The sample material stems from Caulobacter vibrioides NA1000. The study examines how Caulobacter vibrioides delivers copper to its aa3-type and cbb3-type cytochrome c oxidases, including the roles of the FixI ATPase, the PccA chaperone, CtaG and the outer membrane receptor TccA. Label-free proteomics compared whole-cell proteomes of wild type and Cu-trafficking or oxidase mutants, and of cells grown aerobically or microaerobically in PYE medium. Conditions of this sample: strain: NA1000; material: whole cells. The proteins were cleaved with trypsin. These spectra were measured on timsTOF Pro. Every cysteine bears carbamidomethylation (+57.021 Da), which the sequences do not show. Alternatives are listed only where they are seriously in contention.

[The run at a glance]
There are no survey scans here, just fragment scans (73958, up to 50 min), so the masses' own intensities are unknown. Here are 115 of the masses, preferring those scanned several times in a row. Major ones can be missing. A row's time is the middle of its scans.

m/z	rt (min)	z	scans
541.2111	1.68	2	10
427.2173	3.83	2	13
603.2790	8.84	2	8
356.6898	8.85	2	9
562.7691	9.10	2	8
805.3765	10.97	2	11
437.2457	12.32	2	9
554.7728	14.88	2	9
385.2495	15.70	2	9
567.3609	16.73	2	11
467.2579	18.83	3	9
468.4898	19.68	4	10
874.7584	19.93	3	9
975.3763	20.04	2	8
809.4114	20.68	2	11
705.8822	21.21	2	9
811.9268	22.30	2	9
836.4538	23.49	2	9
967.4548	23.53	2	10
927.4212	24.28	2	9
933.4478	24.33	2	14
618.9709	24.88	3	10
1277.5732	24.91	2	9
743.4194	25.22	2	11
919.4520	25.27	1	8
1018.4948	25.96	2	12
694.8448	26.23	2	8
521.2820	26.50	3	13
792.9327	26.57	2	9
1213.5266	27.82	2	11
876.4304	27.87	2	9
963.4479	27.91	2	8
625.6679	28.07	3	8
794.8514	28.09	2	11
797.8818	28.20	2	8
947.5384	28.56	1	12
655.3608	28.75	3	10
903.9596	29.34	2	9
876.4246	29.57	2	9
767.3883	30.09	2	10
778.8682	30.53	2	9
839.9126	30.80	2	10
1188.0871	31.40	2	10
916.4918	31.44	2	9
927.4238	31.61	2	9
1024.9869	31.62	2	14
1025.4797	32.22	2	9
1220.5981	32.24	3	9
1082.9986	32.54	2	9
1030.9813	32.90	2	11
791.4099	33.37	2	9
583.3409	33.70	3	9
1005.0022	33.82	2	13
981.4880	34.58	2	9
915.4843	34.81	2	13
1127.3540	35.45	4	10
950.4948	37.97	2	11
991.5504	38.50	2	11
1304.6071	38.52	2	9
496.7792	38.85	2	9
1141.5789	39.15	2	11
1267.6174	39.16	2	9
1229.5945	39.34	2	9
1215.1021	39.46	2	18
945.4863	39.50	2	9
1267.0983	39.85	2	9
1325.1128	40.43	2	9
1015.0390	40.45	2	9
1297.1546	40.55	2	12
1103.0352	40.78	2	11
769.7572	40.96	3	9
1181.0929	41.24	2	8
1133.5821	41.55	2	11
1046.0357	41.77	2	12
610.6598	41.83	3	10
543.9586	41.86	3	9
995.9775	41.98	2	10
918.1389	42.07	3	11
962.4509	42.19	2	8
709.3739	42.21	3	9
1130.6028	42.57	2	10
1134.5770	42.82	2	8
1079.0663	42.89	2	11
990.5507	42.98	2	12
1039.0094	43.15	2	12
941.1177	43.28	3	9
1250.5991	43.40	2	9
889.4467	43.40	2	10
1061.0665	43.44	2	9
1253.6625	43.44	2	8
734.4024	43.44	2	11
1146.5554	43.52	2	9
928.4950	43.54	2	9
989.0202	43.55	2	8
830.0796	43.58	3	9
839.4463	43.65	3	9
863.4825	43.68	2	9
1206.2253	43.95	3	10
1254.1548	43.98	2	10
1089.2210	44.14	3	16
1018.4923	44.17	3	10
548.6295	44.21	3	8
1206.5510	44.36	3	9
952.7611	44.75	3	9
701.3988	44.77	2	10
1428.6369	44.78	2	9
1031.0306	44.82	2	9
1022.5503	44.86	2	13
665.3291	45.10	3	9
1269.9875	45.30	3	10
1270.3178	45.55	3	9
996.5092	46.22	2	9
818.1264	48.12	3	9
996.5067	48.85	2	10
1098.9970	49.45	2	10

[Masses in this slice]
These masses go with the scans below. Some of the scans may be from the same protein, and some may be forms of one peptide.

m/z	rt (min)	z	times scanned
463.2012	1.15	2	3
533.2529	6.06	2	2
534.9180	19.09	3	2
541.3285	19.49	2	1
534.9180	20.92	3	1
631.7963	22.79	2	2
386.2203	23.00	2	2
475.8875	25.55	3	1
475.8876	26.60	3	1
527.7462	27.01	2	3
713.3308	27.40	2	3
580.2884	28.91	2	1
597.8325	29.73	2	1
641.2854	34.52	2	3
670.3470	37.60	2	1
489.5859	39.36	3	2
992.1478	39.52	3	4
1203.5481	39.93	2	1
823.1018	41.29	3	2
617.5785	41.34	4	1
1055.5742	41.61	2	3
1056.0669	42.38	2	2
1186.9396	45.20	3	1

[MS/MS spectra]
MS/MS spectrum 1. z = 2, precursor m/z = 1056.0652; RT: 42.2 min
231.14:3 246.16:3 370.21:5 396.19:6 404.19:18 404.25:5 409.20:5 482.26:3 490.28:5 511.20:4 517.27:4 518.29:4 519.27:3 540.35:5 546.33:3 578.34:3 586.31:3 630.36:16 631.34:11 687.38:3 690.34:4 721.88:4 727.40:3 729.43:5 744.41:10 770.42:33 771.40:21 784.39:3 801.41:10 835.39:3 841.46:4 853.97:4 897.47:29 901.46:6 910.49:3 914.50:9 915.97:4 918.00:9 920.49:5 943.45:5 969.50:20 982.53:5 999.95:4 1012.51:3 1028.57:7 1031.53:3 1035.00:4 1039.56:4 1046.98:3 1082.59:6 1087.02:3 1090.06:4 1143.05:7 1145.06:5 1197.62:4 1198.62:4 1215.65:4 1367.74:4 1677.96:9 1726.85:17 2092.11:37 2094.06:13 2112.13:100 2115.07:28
Match: FQQLLNGLN[Deamidated]IAQPENAIAR 99%
What each peak is:
b3 404.19
b4 517.27
b5 630.36
b6 744.41
y7 770.42
b7-NH3 784.39
b7 801.41
b8-NH3 897.47
b8 914.50
y9 969.50
y18 2+ 982.53
b9-NH3 1012.51
y10 1082.59
y11 1197.62
y11 isotope 1198.62
y13 1367.74

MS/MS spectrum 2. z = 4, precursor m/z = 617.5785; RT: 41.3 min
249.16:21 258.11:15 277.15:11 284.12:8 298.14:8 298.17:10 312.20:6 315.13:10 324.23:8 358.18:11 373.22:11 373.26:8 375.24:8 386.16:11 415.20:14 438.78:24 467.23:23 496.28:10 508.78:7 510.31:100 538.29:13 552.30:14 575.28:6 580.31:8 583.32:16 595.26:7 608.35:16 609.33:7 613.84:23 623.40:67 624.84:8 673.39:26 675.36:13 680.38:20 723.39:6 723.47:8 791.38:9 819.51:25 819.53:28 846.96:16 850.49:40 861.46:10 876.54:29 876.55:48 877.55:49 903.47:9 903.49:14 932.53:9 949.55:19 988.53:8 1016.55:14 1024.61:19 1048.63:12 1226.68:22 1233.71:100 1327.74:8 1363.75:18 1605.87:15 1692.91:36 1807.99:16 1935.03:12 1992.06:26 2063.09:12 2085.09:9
Match: YIAGAGEISLEHPILLDHYLSR 99%
What each peak is:
a2 249.16
b2 277.15
int(GAGE) 315.13
int(PIL) 324.23
y3 375.24
int(SLEH) 467.23
y8 2+ 508.78
y4 538.29
y10 2+ 613.84
y5 675.36
y14 2+ 846.96
y7 903.47
y15 2+ 903.49
y8 1016.55
y10 1226.68
y11 1363.75
y13 1605.87
y14 1692.91
y16 1935.03
y17 1992.06
y18 2063.09

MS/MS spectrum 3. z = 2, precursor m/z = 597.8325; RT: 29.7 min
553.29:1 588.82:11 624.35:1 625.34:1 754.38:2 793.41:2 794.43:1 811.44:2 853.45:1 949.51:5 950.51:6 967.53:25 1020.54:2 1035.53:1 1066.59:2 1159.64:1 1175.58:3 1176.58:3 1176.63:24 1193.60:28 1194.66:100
Match: QVPVEVRPDR 90%
What each peak is:
b5 553.29
precursor-H2O 2+ 588.82
y5-H2O 624.35
y5-NH3 625.34
y6-NH3 754.38
y7-NH3 853.45
y8-H2O 949.51
y8-NH3 950.51
y8 967.53
b9 1020.54
y9 1066.59
precursor 1194.66

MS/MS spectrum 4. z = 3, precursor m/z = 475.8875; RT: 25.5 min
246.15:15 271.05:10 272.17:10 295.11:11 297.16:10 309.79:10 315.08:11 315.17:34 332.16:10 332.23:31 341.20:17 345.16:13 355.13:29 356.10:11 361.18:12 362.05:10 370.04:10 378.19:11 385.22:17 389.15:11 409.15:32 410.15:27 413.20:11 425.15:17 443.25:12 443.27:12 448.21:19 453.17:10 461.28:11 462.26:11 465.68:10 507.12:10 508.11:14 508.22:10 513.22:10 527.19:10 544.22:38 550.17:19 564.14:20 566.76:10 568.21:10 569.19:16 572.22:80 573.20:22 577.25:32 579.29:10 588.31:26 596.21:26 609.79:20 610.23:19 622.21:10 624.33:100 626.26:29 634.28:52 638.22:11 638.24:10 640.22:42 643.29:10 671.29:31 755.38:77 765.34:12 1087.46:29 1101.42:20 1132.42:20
Match: FM[Oxidation]NYVMYEGKK 99%
What each peak is:
b2 295.11
int(EGK-H2O) 297.16
int(EGK) 315.17
y3 332.23
b3-CH4SO 345.16
y6 2+ 378.19
b3 409.15
int(M[Oxidation]NY) 425.15
y4-H2O 443.27
y4 461.28
b4-CH4SO 508.22
a4 544.22
b4 572.22
y5 624.33
a5 643.29
b5 671.29
y6 755.38

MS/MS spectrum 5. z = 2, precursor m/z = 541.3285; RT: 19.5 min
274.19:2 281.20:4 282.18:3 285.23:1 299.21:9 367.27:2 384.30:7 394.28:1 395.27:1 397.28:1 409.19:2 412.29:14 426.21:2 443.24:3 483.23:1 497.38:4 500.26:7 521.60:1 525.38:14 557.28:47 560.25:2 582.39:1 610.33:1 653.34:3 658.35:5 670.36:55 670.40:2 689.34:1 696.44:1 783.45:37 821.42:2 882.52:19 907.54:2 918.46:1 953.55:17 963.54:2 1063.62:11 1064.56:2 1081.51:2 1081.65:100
Match: KAVILGGGPNR 99%
What each peak is:
b3-H2O 281.20
b3-NH3 282.18
b3 299.21
a4 384.30
b4-H2O 394.28
int(AVIL) 397.28
b4 412.29
y4-NH3 426.21
y4 443.24
y5-NH3 483.23
a5 497.38
y5 500.26
b5 525.38
y6 557.28
b6 582.39
y7-NH3 653.34
y7 670.36
b8 696.44
y8 783.45
y9 882.52
b10 907.54
y10 953.55
precursor 1081.65

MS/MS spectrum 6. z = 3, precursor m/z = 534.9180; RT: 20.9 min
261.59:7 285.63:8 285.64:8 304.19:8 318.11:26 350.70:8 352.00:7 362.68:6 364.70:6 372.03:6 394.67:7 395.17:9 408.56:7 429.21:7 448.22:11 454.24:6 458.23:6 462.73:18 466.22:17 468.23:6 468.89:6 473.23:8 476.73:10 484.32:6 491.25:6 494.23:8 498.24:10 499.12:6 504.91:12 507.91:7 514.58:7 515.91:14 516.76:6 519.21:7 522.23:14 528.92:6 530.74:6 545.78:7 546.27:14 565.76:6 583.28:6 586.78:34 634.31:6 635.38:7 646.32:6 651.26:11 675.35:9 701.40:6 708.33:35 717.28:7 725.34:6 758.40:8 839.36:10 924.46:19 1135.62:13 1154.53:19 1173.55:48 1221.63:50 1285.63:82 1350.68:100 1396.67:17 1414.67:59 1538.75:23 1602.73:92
Match: GMEIIRDHEAM[Oxidation]ER 99%
What each peak is:
b3 318.11
y6 2+ 394.67
y10 3+ 429.21
y4-CH4SO 458.23
b8-NH3 2+ 468.23
b8 2+ 476.73
y12 3+ 515.91
y4 522.23
precursor-H2O 3+ 528.92
y9 2+ 586.78
y10-H2O 2+ 634.31
y7-CH4SO 839.36
y9-H2O 1154.53
y10-CH4SO 1221.63
y10 1285.63
y11-CH4SO 1350.68
y11-H2O 1396.67
y11 1414.67
precursor 1602.73

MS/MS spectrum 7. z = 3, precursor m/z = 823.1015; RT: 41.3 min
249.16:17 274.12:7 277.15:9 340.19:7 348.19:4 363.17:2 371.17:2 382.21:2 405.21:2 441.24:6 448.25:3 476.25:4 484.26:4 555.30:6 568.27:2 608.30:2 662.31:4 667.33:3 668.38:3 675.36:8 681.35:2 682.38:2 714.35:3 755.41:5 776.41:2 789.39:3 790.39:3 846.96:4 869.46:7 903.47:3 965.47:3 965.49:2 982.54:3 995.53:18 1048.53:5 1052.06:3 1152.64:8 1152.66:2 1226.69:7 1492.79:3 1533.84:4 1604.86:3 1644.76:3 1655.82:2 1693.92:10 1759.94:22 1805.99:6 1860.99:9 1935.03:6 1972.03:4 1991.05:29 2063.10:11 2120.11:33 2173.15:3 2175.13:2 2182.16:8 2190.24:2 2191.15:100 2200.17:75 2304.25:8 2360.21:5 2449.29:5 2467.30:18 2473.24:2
Same neutral mass as scan 2, in a different charge state and at about the same time. The peaks in common include that scan's b2, y5, y7, y10, y14 2+, y16 and y18.
Match: YIAGAGEISLEHPILLDHYLSR 99%
What each peak is:
a2 249.16
b2 277.15
b3 348.19
b4 405.21
b5 476.25
b7 662.31
y5 675.36
y11 2+ 682.38
y6 790.39
y14 2+ 846.96
y7 903.47
y19-NH3 2+ 1052.06
y21 2+ 1152.64
y10 1226.69
y12 1492.79
y15 1805.99
y16 1935.03
y18 2063.10
y19 2120.11
y20-H2O 2173.15
y20 2191.15
y21 2304.25
precursor 2467.30

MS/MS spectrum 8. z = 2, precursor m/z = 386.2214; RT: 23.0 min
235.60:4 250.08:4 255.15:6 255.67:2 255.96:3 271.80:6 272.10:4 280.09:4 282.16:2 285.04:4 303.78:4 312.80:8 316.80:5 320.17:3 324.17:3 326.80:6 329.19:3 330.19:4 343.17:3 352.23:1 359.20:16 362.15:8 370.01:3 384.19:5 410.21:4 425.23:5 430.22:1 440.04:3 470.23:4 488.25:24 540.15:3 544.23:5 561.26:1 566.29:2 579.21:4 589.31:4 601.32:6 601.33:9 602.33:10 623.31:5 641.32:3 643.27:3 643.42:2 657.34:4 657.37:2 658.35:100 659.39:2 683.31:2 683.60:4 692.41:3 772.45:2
Match: LGLESPR 99%
What each peak is:
y2-NH3 255.15
y3 359.20
y4-H2O 470.23
y4 488.25
y5 601.33
y6-NH3 641.32
y6 658.35

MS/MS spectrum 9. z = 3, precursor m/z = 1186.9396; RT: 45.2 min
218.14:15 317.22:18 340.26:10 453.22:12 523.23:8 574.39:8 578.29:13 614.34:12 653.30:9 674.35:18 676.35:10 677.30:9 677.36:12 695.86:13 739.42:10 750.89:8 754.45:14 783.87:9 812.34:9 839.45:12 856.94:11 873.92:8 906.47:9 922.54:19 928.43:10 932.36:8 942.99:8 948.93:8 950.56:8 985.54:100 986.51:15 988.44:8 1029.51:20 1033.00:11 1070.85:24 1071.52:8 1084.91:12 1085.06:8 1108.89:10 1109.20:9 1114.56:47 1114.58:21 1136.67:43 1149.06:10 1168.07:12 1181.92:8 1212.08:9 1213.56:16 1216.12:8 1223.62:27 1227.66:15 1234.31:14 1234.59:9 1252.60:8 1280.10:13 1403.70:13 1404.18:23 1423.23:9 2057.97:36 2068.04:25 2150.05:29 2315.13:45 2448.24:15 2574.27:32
Match: IILVNSNPATIM[Oxidation]TDPDVADATYIEPITPEMVAK 90%
What each peak is:
y3 317.22
b3 340.26
y11 2+ 614.34
y6 674.35
y12 2+ 695.86
b7 754.45
b9 922.54
y9 985.54
y10 1114.58
b11 1136.67
y22 2+ 1212.08
y11 1227.66
b20 2068.04
b22-NH3 2315.13
b24 2574.27

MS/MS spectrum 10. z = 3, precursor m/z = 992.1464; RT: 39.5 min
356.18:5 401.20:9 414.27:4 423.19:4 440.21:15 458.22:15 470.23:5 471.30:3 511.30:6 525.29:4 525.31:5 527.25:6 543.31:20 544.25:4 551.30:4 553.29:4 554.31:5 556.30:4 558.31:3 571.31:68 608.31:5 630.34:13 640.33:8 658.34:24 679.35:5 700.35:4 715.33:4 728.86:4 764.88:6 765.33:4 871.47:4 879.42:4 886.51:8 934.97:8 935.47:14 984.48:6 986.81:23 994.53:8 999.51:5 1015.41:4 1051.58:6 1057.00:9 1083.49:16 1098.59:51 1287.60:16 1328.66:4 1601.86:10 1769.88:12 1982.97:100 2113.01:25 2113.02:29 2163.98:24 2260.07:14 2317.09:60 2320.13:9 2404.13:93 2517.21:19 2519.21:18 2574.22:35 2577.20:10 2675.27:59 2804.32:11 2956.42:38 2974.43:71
Match: GLETGLSGFDEVEIAGADDPDNGKEAVIR 99%
What each peak is:
b4 401.20
b5-H2O 440.21
b5 458.22
a6 543.31
b6-H2O 553.29
b6 571.31
b7-H2O 640.33
b7 658.34
y13 2+ 700.35
y14 2+ 728.86
y8 886.51
y18 2+ 934.97
y18 2+ isotope 935.47
y19 2+ 999.51
y20 2+ 1057.00
y10 1098.59
y12 1328.66
y17 1769.88
y20 2113.01
y21 2260.07
y22 2317.09
y23 2404.13
y24 2517.21
y25 2574.22
y26 2675.27
y27 2804.32
precursor 2974.43

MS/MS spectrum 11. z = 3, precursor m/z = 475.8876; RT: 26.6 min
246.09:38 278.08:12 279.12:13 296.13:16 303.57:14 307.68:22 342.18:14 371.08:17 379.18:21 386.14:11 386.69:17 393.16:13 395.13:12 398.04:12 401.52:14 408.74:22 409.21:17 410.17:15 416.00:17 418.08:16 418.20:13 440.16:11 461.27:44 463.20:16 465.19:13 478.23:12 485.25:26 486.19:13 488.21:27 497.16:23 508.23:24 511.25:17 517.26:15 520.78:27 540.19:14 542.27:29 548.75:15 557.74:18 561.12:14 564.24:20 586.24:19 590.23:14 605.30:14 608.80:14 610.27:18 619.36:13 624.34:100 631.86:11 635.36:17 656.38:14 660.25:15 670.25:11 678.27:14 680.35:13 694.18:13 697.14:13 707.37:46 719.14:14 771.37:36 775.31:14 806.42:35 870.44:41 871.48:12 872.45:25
Match: FMNYVM[Oxidation]YEGKK 99%
What each peak is:
b2 279.12
b3 393.16
y4 461.27
int(YEGK) 478.23
y8 2+ 517.26
y5 624.34
y6-CH4SO 707.37
y6 771.37
y7 870.44

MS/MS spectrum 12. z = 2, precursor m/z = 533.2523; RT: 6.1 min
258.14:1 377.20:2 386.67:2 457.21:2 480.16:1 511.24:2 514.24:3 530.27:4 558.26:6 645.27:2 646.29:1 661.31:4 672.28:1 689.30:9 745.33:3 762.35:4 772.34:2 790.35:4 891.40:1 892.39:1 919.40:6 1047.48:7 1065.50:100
Match: RGENTMTEK 99%
What each peak is:
y2-H2O 258.14
y3 377.20
b7-H2O 2+ 386.67
b4 457.21
a5 530.27
b5 558.26
a6 661.31
b6-NH3 672.28
b6 689.30
a7 762.35
b7-H2O 772.34
b7 790.35
a8 891.40
b8 919.40
precursor 1065.50

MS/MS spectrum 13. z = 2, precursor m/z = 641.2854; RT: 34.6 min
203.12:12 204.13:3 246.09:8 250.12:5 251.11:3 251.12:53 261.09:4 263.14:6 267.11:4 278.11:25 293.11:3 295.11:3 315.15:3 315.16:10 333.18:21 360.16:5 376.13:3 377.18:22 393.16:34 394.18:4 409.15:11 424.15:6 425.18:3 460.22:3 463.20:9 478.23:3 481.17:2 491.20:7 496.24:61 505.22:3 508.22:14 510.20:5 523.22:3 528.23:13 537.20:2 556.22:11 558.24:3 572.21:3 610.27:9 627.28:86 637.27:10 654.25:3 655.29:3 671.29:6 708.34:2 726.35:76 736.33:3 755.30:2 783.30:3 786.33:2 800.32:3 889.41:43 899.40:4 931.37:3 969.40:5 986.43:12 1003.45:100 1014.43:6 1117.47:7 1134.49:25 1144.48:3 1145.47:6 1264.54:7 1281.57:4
Relative to scan 11, the neutral mass is about 144.08 Da lighter. Recurring here: that scan's b3. Shifted by that mass: that scan's y6 to 627.28 (y5 here), y7 to 726.35 (y6 here).
Match: FMNYVMYEGK 99%
What each peak is:
y2 204.13
int(MN) 246.09
int(NY-CO) 250.12
a2 251.12
int(NY) 278.11
int(MY) 295.11
y3-H2O 315.16
y3 333.18
b3-NH3 376.13
int(NYV) 377.18
b3 393.16
int(YVM) 394.18
int(MNY) 409.15
int(MYE) 424.15
y4-H2O 478.23
int(MYEG) 481.17
y4 496.24
int(MNYV) 508.22
int(VMYE) 523.22
a4 528.23
b4 556.22
y5 627.28
b5 655.29
y6-H2O 708.34
y6 726.35
b6 786.33
y7 889.41
y8-NH3 986.43
y8 1003.45
y9 1134.49

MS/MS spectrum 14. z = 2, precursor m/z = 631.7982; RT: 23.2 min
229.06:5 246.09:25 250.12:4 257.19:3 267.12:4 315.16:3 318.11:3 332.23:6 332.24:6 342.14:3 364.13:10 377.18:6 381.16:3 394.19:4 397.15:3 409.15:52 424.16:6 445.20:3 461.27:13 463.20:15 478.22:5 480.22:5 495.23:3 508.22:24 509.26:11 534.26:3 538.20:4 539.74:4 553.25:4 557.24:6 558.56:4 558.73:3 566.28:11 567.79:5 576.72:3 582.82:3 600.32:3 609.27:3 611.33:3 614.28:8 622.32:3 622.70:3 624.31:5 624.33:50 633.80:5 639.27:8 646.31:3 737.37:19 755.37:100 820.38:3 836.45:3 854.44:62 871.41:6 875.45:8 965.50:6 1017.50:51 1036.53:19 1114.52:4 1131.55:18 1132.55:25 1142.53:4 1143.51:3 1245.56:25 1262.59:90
Relative to scan 4, the neutral mass is about 163.06 Da lighter. Recurring here: that scan's y3, y4, y5 and y6. Shifted by that mass: that scan's b3 to 246.09 (b2 here), b4 to 409.15 (b3 here), b5 to 508.22 (b4 here).
Match: MNYVMYEGKK 99%
What each peak is:
b2-NH3 229.06
b2 246.09
y2-H2O 257.19
int(EGK) 315.16
y3 332.23
int(NYV) 377.18
a3 381.16
b3 409.15
y4 461.27
b4 508.22
y8 2+ 509.26
int(YVMY) 557.24
y9 2+ 566.28
y5 624.33
b5 639.27
y6 755.37
y7 854.44
y8 1017.50
y9-NH3 1114.52
y9 1131.55
y9 isotope 1132.55
precursor 1262.59

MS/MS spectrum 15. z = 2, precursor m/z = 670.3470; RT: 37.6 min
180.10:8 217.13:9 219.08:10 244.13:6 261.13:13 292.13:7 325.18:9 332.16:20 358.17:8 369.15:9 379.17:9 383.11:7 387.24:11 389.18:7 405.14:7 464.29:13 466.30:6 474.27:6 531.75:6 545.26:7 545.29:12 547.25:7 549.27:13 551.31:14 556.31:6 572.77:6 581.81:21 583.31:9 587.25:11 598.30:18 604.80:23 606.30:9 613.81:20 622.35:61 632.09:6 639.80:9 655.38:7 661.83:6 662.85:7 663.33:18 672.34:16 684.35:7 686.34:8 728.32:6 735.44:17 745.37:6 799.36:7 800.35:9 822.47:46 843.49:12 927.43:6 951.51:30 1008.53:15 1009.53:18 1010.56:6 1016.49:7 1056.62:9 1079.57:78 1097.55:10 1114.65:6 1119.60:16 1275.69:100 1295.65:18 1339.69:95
Match: IM[Oxidation]AGESLASFGLK 99%
What each peak is:
b2 261.13
int(SFG) 292.13
b3 332.16
int(M[Oxidation]AGE) 405.14
y4 464.29
y5 551.31
y12-CH4SO 2+ 581.81
b6-H2O 587.25
y12-H2O 2+ 604.80
y12 2+ 613.81
y6 622.35
precursor-NH3 2+ 661.83
y7 735.44
y8 822.47
y9 951.51
y10 1008.53
y10 isotope 1009.53
y11 1079.57
precursor 1339.69

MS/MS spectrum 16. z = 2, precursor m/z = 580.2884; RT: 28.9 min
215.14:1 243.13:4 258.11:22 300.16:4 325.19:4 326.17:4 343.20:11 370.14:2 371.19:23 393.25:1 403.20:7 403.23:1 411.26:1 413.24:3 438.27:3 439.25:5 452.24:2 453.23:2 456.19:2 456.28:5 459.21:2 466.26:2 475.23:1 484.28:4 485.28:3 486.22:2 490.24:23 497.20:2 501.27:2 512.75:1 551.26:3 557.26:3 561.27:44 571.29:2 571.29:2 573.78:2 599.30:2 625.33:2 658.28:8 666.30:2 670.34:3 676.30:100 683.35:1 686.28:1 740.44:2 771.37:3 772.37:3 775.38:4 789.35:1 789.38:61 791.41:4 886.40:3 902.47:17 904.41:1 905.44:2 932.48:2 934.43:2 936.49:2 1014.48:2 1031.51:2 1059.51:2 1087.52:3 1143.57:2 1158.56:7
Match: AGELLDASNNR 99%
What each peak is:
int(EL) 243.13
b3 258.11
int(GEL) 300.16
a4 343.20
b4 371.19
y3 403.20
int(GELL) 413.24
a5 456.28
b5-H2O 466.26
b5 484.28
y4 490.24
y5 561.27
precursor-H2O 2+ 571.29
b6 599.30
y6-H2O 658.28
b7 670.34
y6 676.30
y7-H2O 771.37
y7-NH3 772.37
y7 789.38
y8 902.47
y9-NH3 1014.48
y9 1031.51

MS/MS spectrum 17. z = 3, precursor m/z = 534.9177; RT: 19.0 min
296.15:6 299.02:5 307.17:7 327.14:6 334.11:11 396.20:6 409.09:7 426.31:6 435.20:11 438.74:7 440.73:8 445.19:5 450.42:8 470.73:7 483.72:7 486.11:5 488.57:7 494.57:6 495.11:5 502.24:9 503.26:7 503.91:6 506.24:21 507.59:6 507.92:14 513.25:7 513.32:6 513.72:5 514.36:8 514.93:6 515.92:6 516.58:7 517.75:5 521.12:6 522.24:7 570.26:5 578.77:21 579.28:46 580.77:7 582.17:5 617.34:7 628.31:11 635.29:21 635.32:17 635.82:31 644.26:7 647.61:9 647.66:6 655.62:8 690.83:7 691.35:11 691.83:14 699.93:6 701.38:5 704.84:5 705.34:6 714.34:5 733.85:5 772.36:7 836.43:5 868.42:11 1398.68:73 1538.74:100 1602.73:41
Match: GM[Oxidation]EIIRDHEAMER 99%
What each peak is:
b3 334.11
y3 435.20
y4 506.24
y8-NH3 2+ 513.72
y8 2+ 522.24
y9-NH3 2+ 570.26
y9 2+ 578.77
y5 635.29
y10 2+ 635.32
y11-H2O 2+ 690.83
y6 772.36
y11 1398.68
precursor 1602.73

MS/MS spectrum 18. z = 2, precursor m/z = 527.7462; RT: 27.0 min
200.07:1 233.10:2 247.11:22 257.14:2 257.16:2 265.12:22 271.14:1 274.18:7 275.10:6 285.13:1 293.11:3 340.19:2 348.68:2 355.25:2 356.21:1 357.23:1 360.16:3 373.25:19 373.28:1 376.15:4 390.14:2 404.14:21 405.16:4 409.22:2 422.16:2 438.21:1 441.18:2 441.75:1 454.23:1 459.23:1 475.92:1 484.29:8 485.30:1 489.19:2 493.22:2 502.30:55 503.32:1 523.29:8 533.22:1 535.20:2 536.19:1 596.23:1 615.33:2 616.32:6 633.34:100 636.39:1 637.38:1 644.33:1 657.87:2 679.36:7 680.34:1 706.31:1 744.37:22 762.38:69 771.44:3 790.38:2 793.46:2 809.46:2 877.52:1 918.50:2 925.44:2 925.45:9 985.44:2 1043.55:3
Match: EYEMEVVR 99%
What each peak is:
y2-NH3 257.16
a2 265.12
y2 274.18
b2-H2O 275.10
b2 293.11
y3-H2O 355.25
int(MEV) 360.16
y3 373.25
b3-H2O 404.14
b3 422.16
y4-H2O 484.29
y4 502.30
y5-H2O 615.33
y5-NH3 616.32
y5 633.34
y6-H2O 744.37
y6 762.38
y7 925.45

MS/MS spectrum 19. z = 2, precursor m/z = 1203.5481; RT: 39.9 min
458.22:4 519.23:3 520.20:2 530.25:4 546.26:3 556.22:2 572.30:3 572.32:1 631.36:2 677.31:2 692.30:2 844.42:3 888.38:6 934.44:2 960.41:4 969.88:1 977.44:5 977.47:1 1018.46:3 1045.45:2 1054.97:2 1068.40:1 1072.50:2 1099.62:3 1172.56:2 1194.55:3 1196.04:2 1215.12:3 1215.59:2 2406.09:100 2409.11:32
Match: GLETGLSGFDEVEIAGADDPDNGK 60%
What each peak is:
b5 458.22
y5 530.25
b9-H2O 844.42
y9 888.38
b10 977.47
y21-NH3 2+ 1045.45
y11 1072.50
precursor-H2O 2+ 1194.55

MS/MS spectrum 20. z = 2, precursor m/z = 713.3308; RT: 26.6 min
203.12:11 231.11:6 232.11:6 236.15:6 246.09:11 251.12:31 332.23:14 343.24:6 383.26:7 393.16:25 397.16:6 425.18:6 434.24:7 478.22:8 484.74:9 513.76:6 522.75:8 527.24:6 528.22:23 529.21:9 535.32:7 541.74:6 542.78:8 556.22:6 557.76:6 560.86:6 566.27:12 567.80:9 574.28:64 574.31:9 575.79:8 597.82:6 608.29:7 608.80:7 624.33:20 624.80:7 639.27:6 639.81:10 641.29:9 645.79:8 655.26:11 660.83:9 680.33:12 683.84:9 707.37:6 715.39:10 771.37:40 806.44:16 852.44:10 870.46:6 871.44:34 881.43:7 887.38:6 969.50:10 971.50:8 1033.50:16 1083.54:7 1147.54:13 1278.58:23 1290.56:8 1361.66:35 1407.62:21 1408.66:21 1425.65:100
Same neutral mass as scan 11, at another charge and at about the same time. Recurring here: that scan's b3, y5 and y6.
Match: FMNYVM[Oxidation]YEGKK 99%
What each peak is:
a2 251.12
y3 332.23
b3 393.16
a4 528.22
b4 556.22
y9 2+ 574.28
y5 624.33
y6-CH4SO 707.37
y6 771.37
y7-CH4SO 806.44
y7-H2O 852.44
y8-CH4SO 969.50
y8 1033.50
y9-CH4SO 1083.54
y9 1147.54
y10 1278.58
precursor 1425.65

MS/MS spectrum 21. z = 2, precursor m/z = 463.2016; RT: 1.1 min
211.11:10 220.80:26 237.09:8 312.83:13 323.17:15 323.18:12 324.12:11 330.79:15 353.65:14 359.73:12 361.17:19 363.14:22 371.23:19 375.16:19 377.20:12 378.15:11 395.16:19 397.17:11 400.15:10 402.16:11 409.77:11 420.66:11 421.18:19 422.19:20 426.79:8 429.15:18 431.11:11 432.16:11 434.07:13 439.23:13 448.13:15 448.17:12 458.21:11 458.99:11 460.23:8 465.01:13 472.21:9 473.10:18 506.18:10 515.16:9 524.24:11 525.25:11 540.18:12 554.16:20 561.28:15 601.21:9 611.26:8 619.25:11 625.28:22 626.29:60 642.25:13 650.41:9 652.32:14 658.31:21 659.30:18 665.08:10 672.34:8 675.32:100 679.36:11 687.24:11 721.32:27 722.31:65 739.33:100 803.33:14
Match: GENTM[Oxidation]TEK 99%
What each peak is:
y6-H2O 2+ 361.17
y3 377.20
b4 402.16
y4 524.24
y5-CH4SO 561.28
y5 625.28
y6-CH4SO 675.32
y6-H2O 721.32
y6-NH3 722.31
y6 739.33

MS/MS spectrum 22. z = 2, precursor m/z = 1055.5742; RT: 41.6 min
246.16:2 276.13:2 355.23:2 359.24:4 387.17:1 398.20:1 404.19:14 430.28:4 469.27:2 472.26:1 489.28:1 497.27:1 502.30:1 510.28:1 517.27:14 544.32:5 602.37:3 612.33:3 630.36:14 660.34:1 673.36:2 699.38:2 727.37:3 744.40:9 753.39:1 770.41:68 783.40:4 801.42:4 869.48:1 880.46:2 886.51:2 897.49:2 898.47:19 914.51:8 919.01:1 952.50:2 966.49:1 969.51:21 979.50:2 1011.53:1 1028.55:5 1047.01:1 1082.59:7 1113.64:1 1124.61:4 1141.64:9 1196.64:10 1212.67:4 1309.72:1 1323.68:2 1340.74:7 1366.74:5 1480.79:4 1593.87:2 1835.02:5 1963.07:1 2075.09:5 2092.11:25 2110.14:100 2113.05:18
Relative to scan 1, this peptide measures about 0.98 Da lighter. Shared peaks include that scan's b4, b5, b6, b7, b8, y7, y9 and y10. Shifted by that mass: scan 1's y11 to 1196.64, y13 to 1366.74.
Match: FQQLLNGLNIAQPENAIAR 99%
What each peak is:
y2 246.16
b2 276.13
int(QLL) 355.23
y3 359.24
b3-NH3 387.17
b3 404.19
y4 430.28
int(QLLN) 469.27
a4 489.28
b4 517.27
y5 544.32
a5 602.37
b5 630.36
y6 673.36
b6-NH3 727.37
b6 744.40
y7-NH3 753.39
y7 770.41
b7 801.42
y8-H2O 880.46
a8 886.51
y8 898.47
b8 914.51
y9 969.51
b9-NH3 1011.53
b9 1028.55
y10 1082.59
a10 1113.64
b10-NH3 1124.61
b10 1141.64
y11 1196.64
b11 1212.67
y12 1309.72
b12 1340.74
y13 1366.74
y14 1480.79
y15 1593.87
y17 1835.02
y18 1963.07
precursor 2110.14

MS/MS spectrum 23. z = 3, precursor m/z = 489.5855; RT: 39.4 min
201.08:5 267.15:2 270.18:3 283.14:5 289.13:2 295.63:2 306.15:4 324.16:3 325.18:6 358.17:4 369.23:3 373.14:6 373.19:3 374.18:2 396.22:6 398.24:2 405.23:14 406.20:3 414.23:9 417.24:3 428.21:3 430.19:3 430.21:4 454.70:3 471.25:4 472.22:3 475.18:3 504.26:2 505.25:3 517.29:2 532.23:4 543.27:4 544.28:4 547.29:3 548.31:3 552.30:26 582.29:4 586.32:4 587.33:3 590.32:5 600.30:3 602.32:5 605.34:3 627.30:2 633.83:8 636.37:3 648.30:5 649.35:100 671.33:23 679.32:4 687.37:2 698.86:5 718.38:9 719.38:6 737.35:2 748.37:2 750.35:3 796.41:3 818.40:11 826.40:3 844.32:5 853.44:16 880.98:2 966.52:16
Match: AEGDKIGFPFVMR 99%
What each peak is:
y2-NH3 289.13
y2 306.15
y5 2+ 325.18
b4 373.14
y3 405.23
int(EGDK) 430.19
y4 552.30
y11 2+ 633.83
y5 649.35
b7 671.33
y6 796.41
b8 818.40
y7 853.44
y8 966.52

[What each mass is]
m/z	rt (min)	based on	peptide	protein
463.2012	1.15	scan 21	GENTM[Oxidation]TEK	rpsG
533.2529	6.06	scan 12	RGENTMTEK	rpsG
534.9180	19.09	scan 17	GM[Oxidation]EIIRDHEAMER	carB
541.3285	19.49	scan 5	KAVILGGGPNR	carB
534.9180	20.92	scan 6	GMEIIRDHEAM[Oxidation]ER	carB
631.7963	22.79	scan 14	MNYVMYEGKK	rpsG
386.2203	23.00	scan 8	LGLESPR	carB
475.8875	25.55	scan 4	FM[Oxidation]NYVMYEGKK	rpsG
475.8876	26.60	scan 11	FMNYVM[Oxidation]YEGKK	rpsG
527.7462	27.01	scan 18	EYEMEVVR	carB
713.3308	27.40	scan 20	FMNYVM[Oxidation]YEGKK	rpsG
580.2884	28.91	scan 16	AGELLDASNNR	rpsG
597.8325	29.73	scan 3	QVPVEVRPDR	rpsG
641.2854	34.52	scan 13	FMNYVMYEGK	rpsG
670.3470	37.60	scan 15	IM[Oxidation]AGESLASFGLK	carB
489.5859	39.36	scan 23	AEGDKIGFPFVMR	carB
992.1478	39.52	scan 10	GLETGLSGFDEVEIAGADDPDNGKEAVIR	carB
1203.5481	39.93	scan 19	GLETGLSGFDEVEIAGADDPDNGK (uncertain)	carB, if the peptide is right
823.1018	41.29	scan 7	YIAGAGEISLEHPILLDHYLSR	carB
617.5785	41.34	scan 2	YIAGAGEISLEHPILLDHYLSR	carB
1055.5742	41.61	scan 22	FQQLLNGLNIAQPENAIAR	carB
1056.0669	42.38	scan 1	FQQLLNGLN[Deamidated]IAQPENAIAR	carB
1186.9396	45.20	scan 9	IILVNSNPATIM[Oxidation]TDPDVADATYIEPITPEMVAK	carB

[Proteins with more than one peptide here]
- Scans 1, 2, 5, 6, 7, 8, 9, 10, 15, 17, 18, 22 and 23: 10 peptides of Carbamoyl phosphate synthase large chain (carB, Q9A4D6). These scans cover residues 44-76, 139-145, 215-222, 401-429, 569-579, 690-708, 715-727, 736-770 and 885-897 of its 1099 residues. Scan 19 may belong here too.
- Scans 3, 4, 11, 12, 13, 14, 16, 20 and 21: 7 peptides of Small ribosomal subunit protein uS7 (rpsG, B8H415). These scans cover residues 26-36, 87-96, 112-120 and 122-132 of its 157 residues.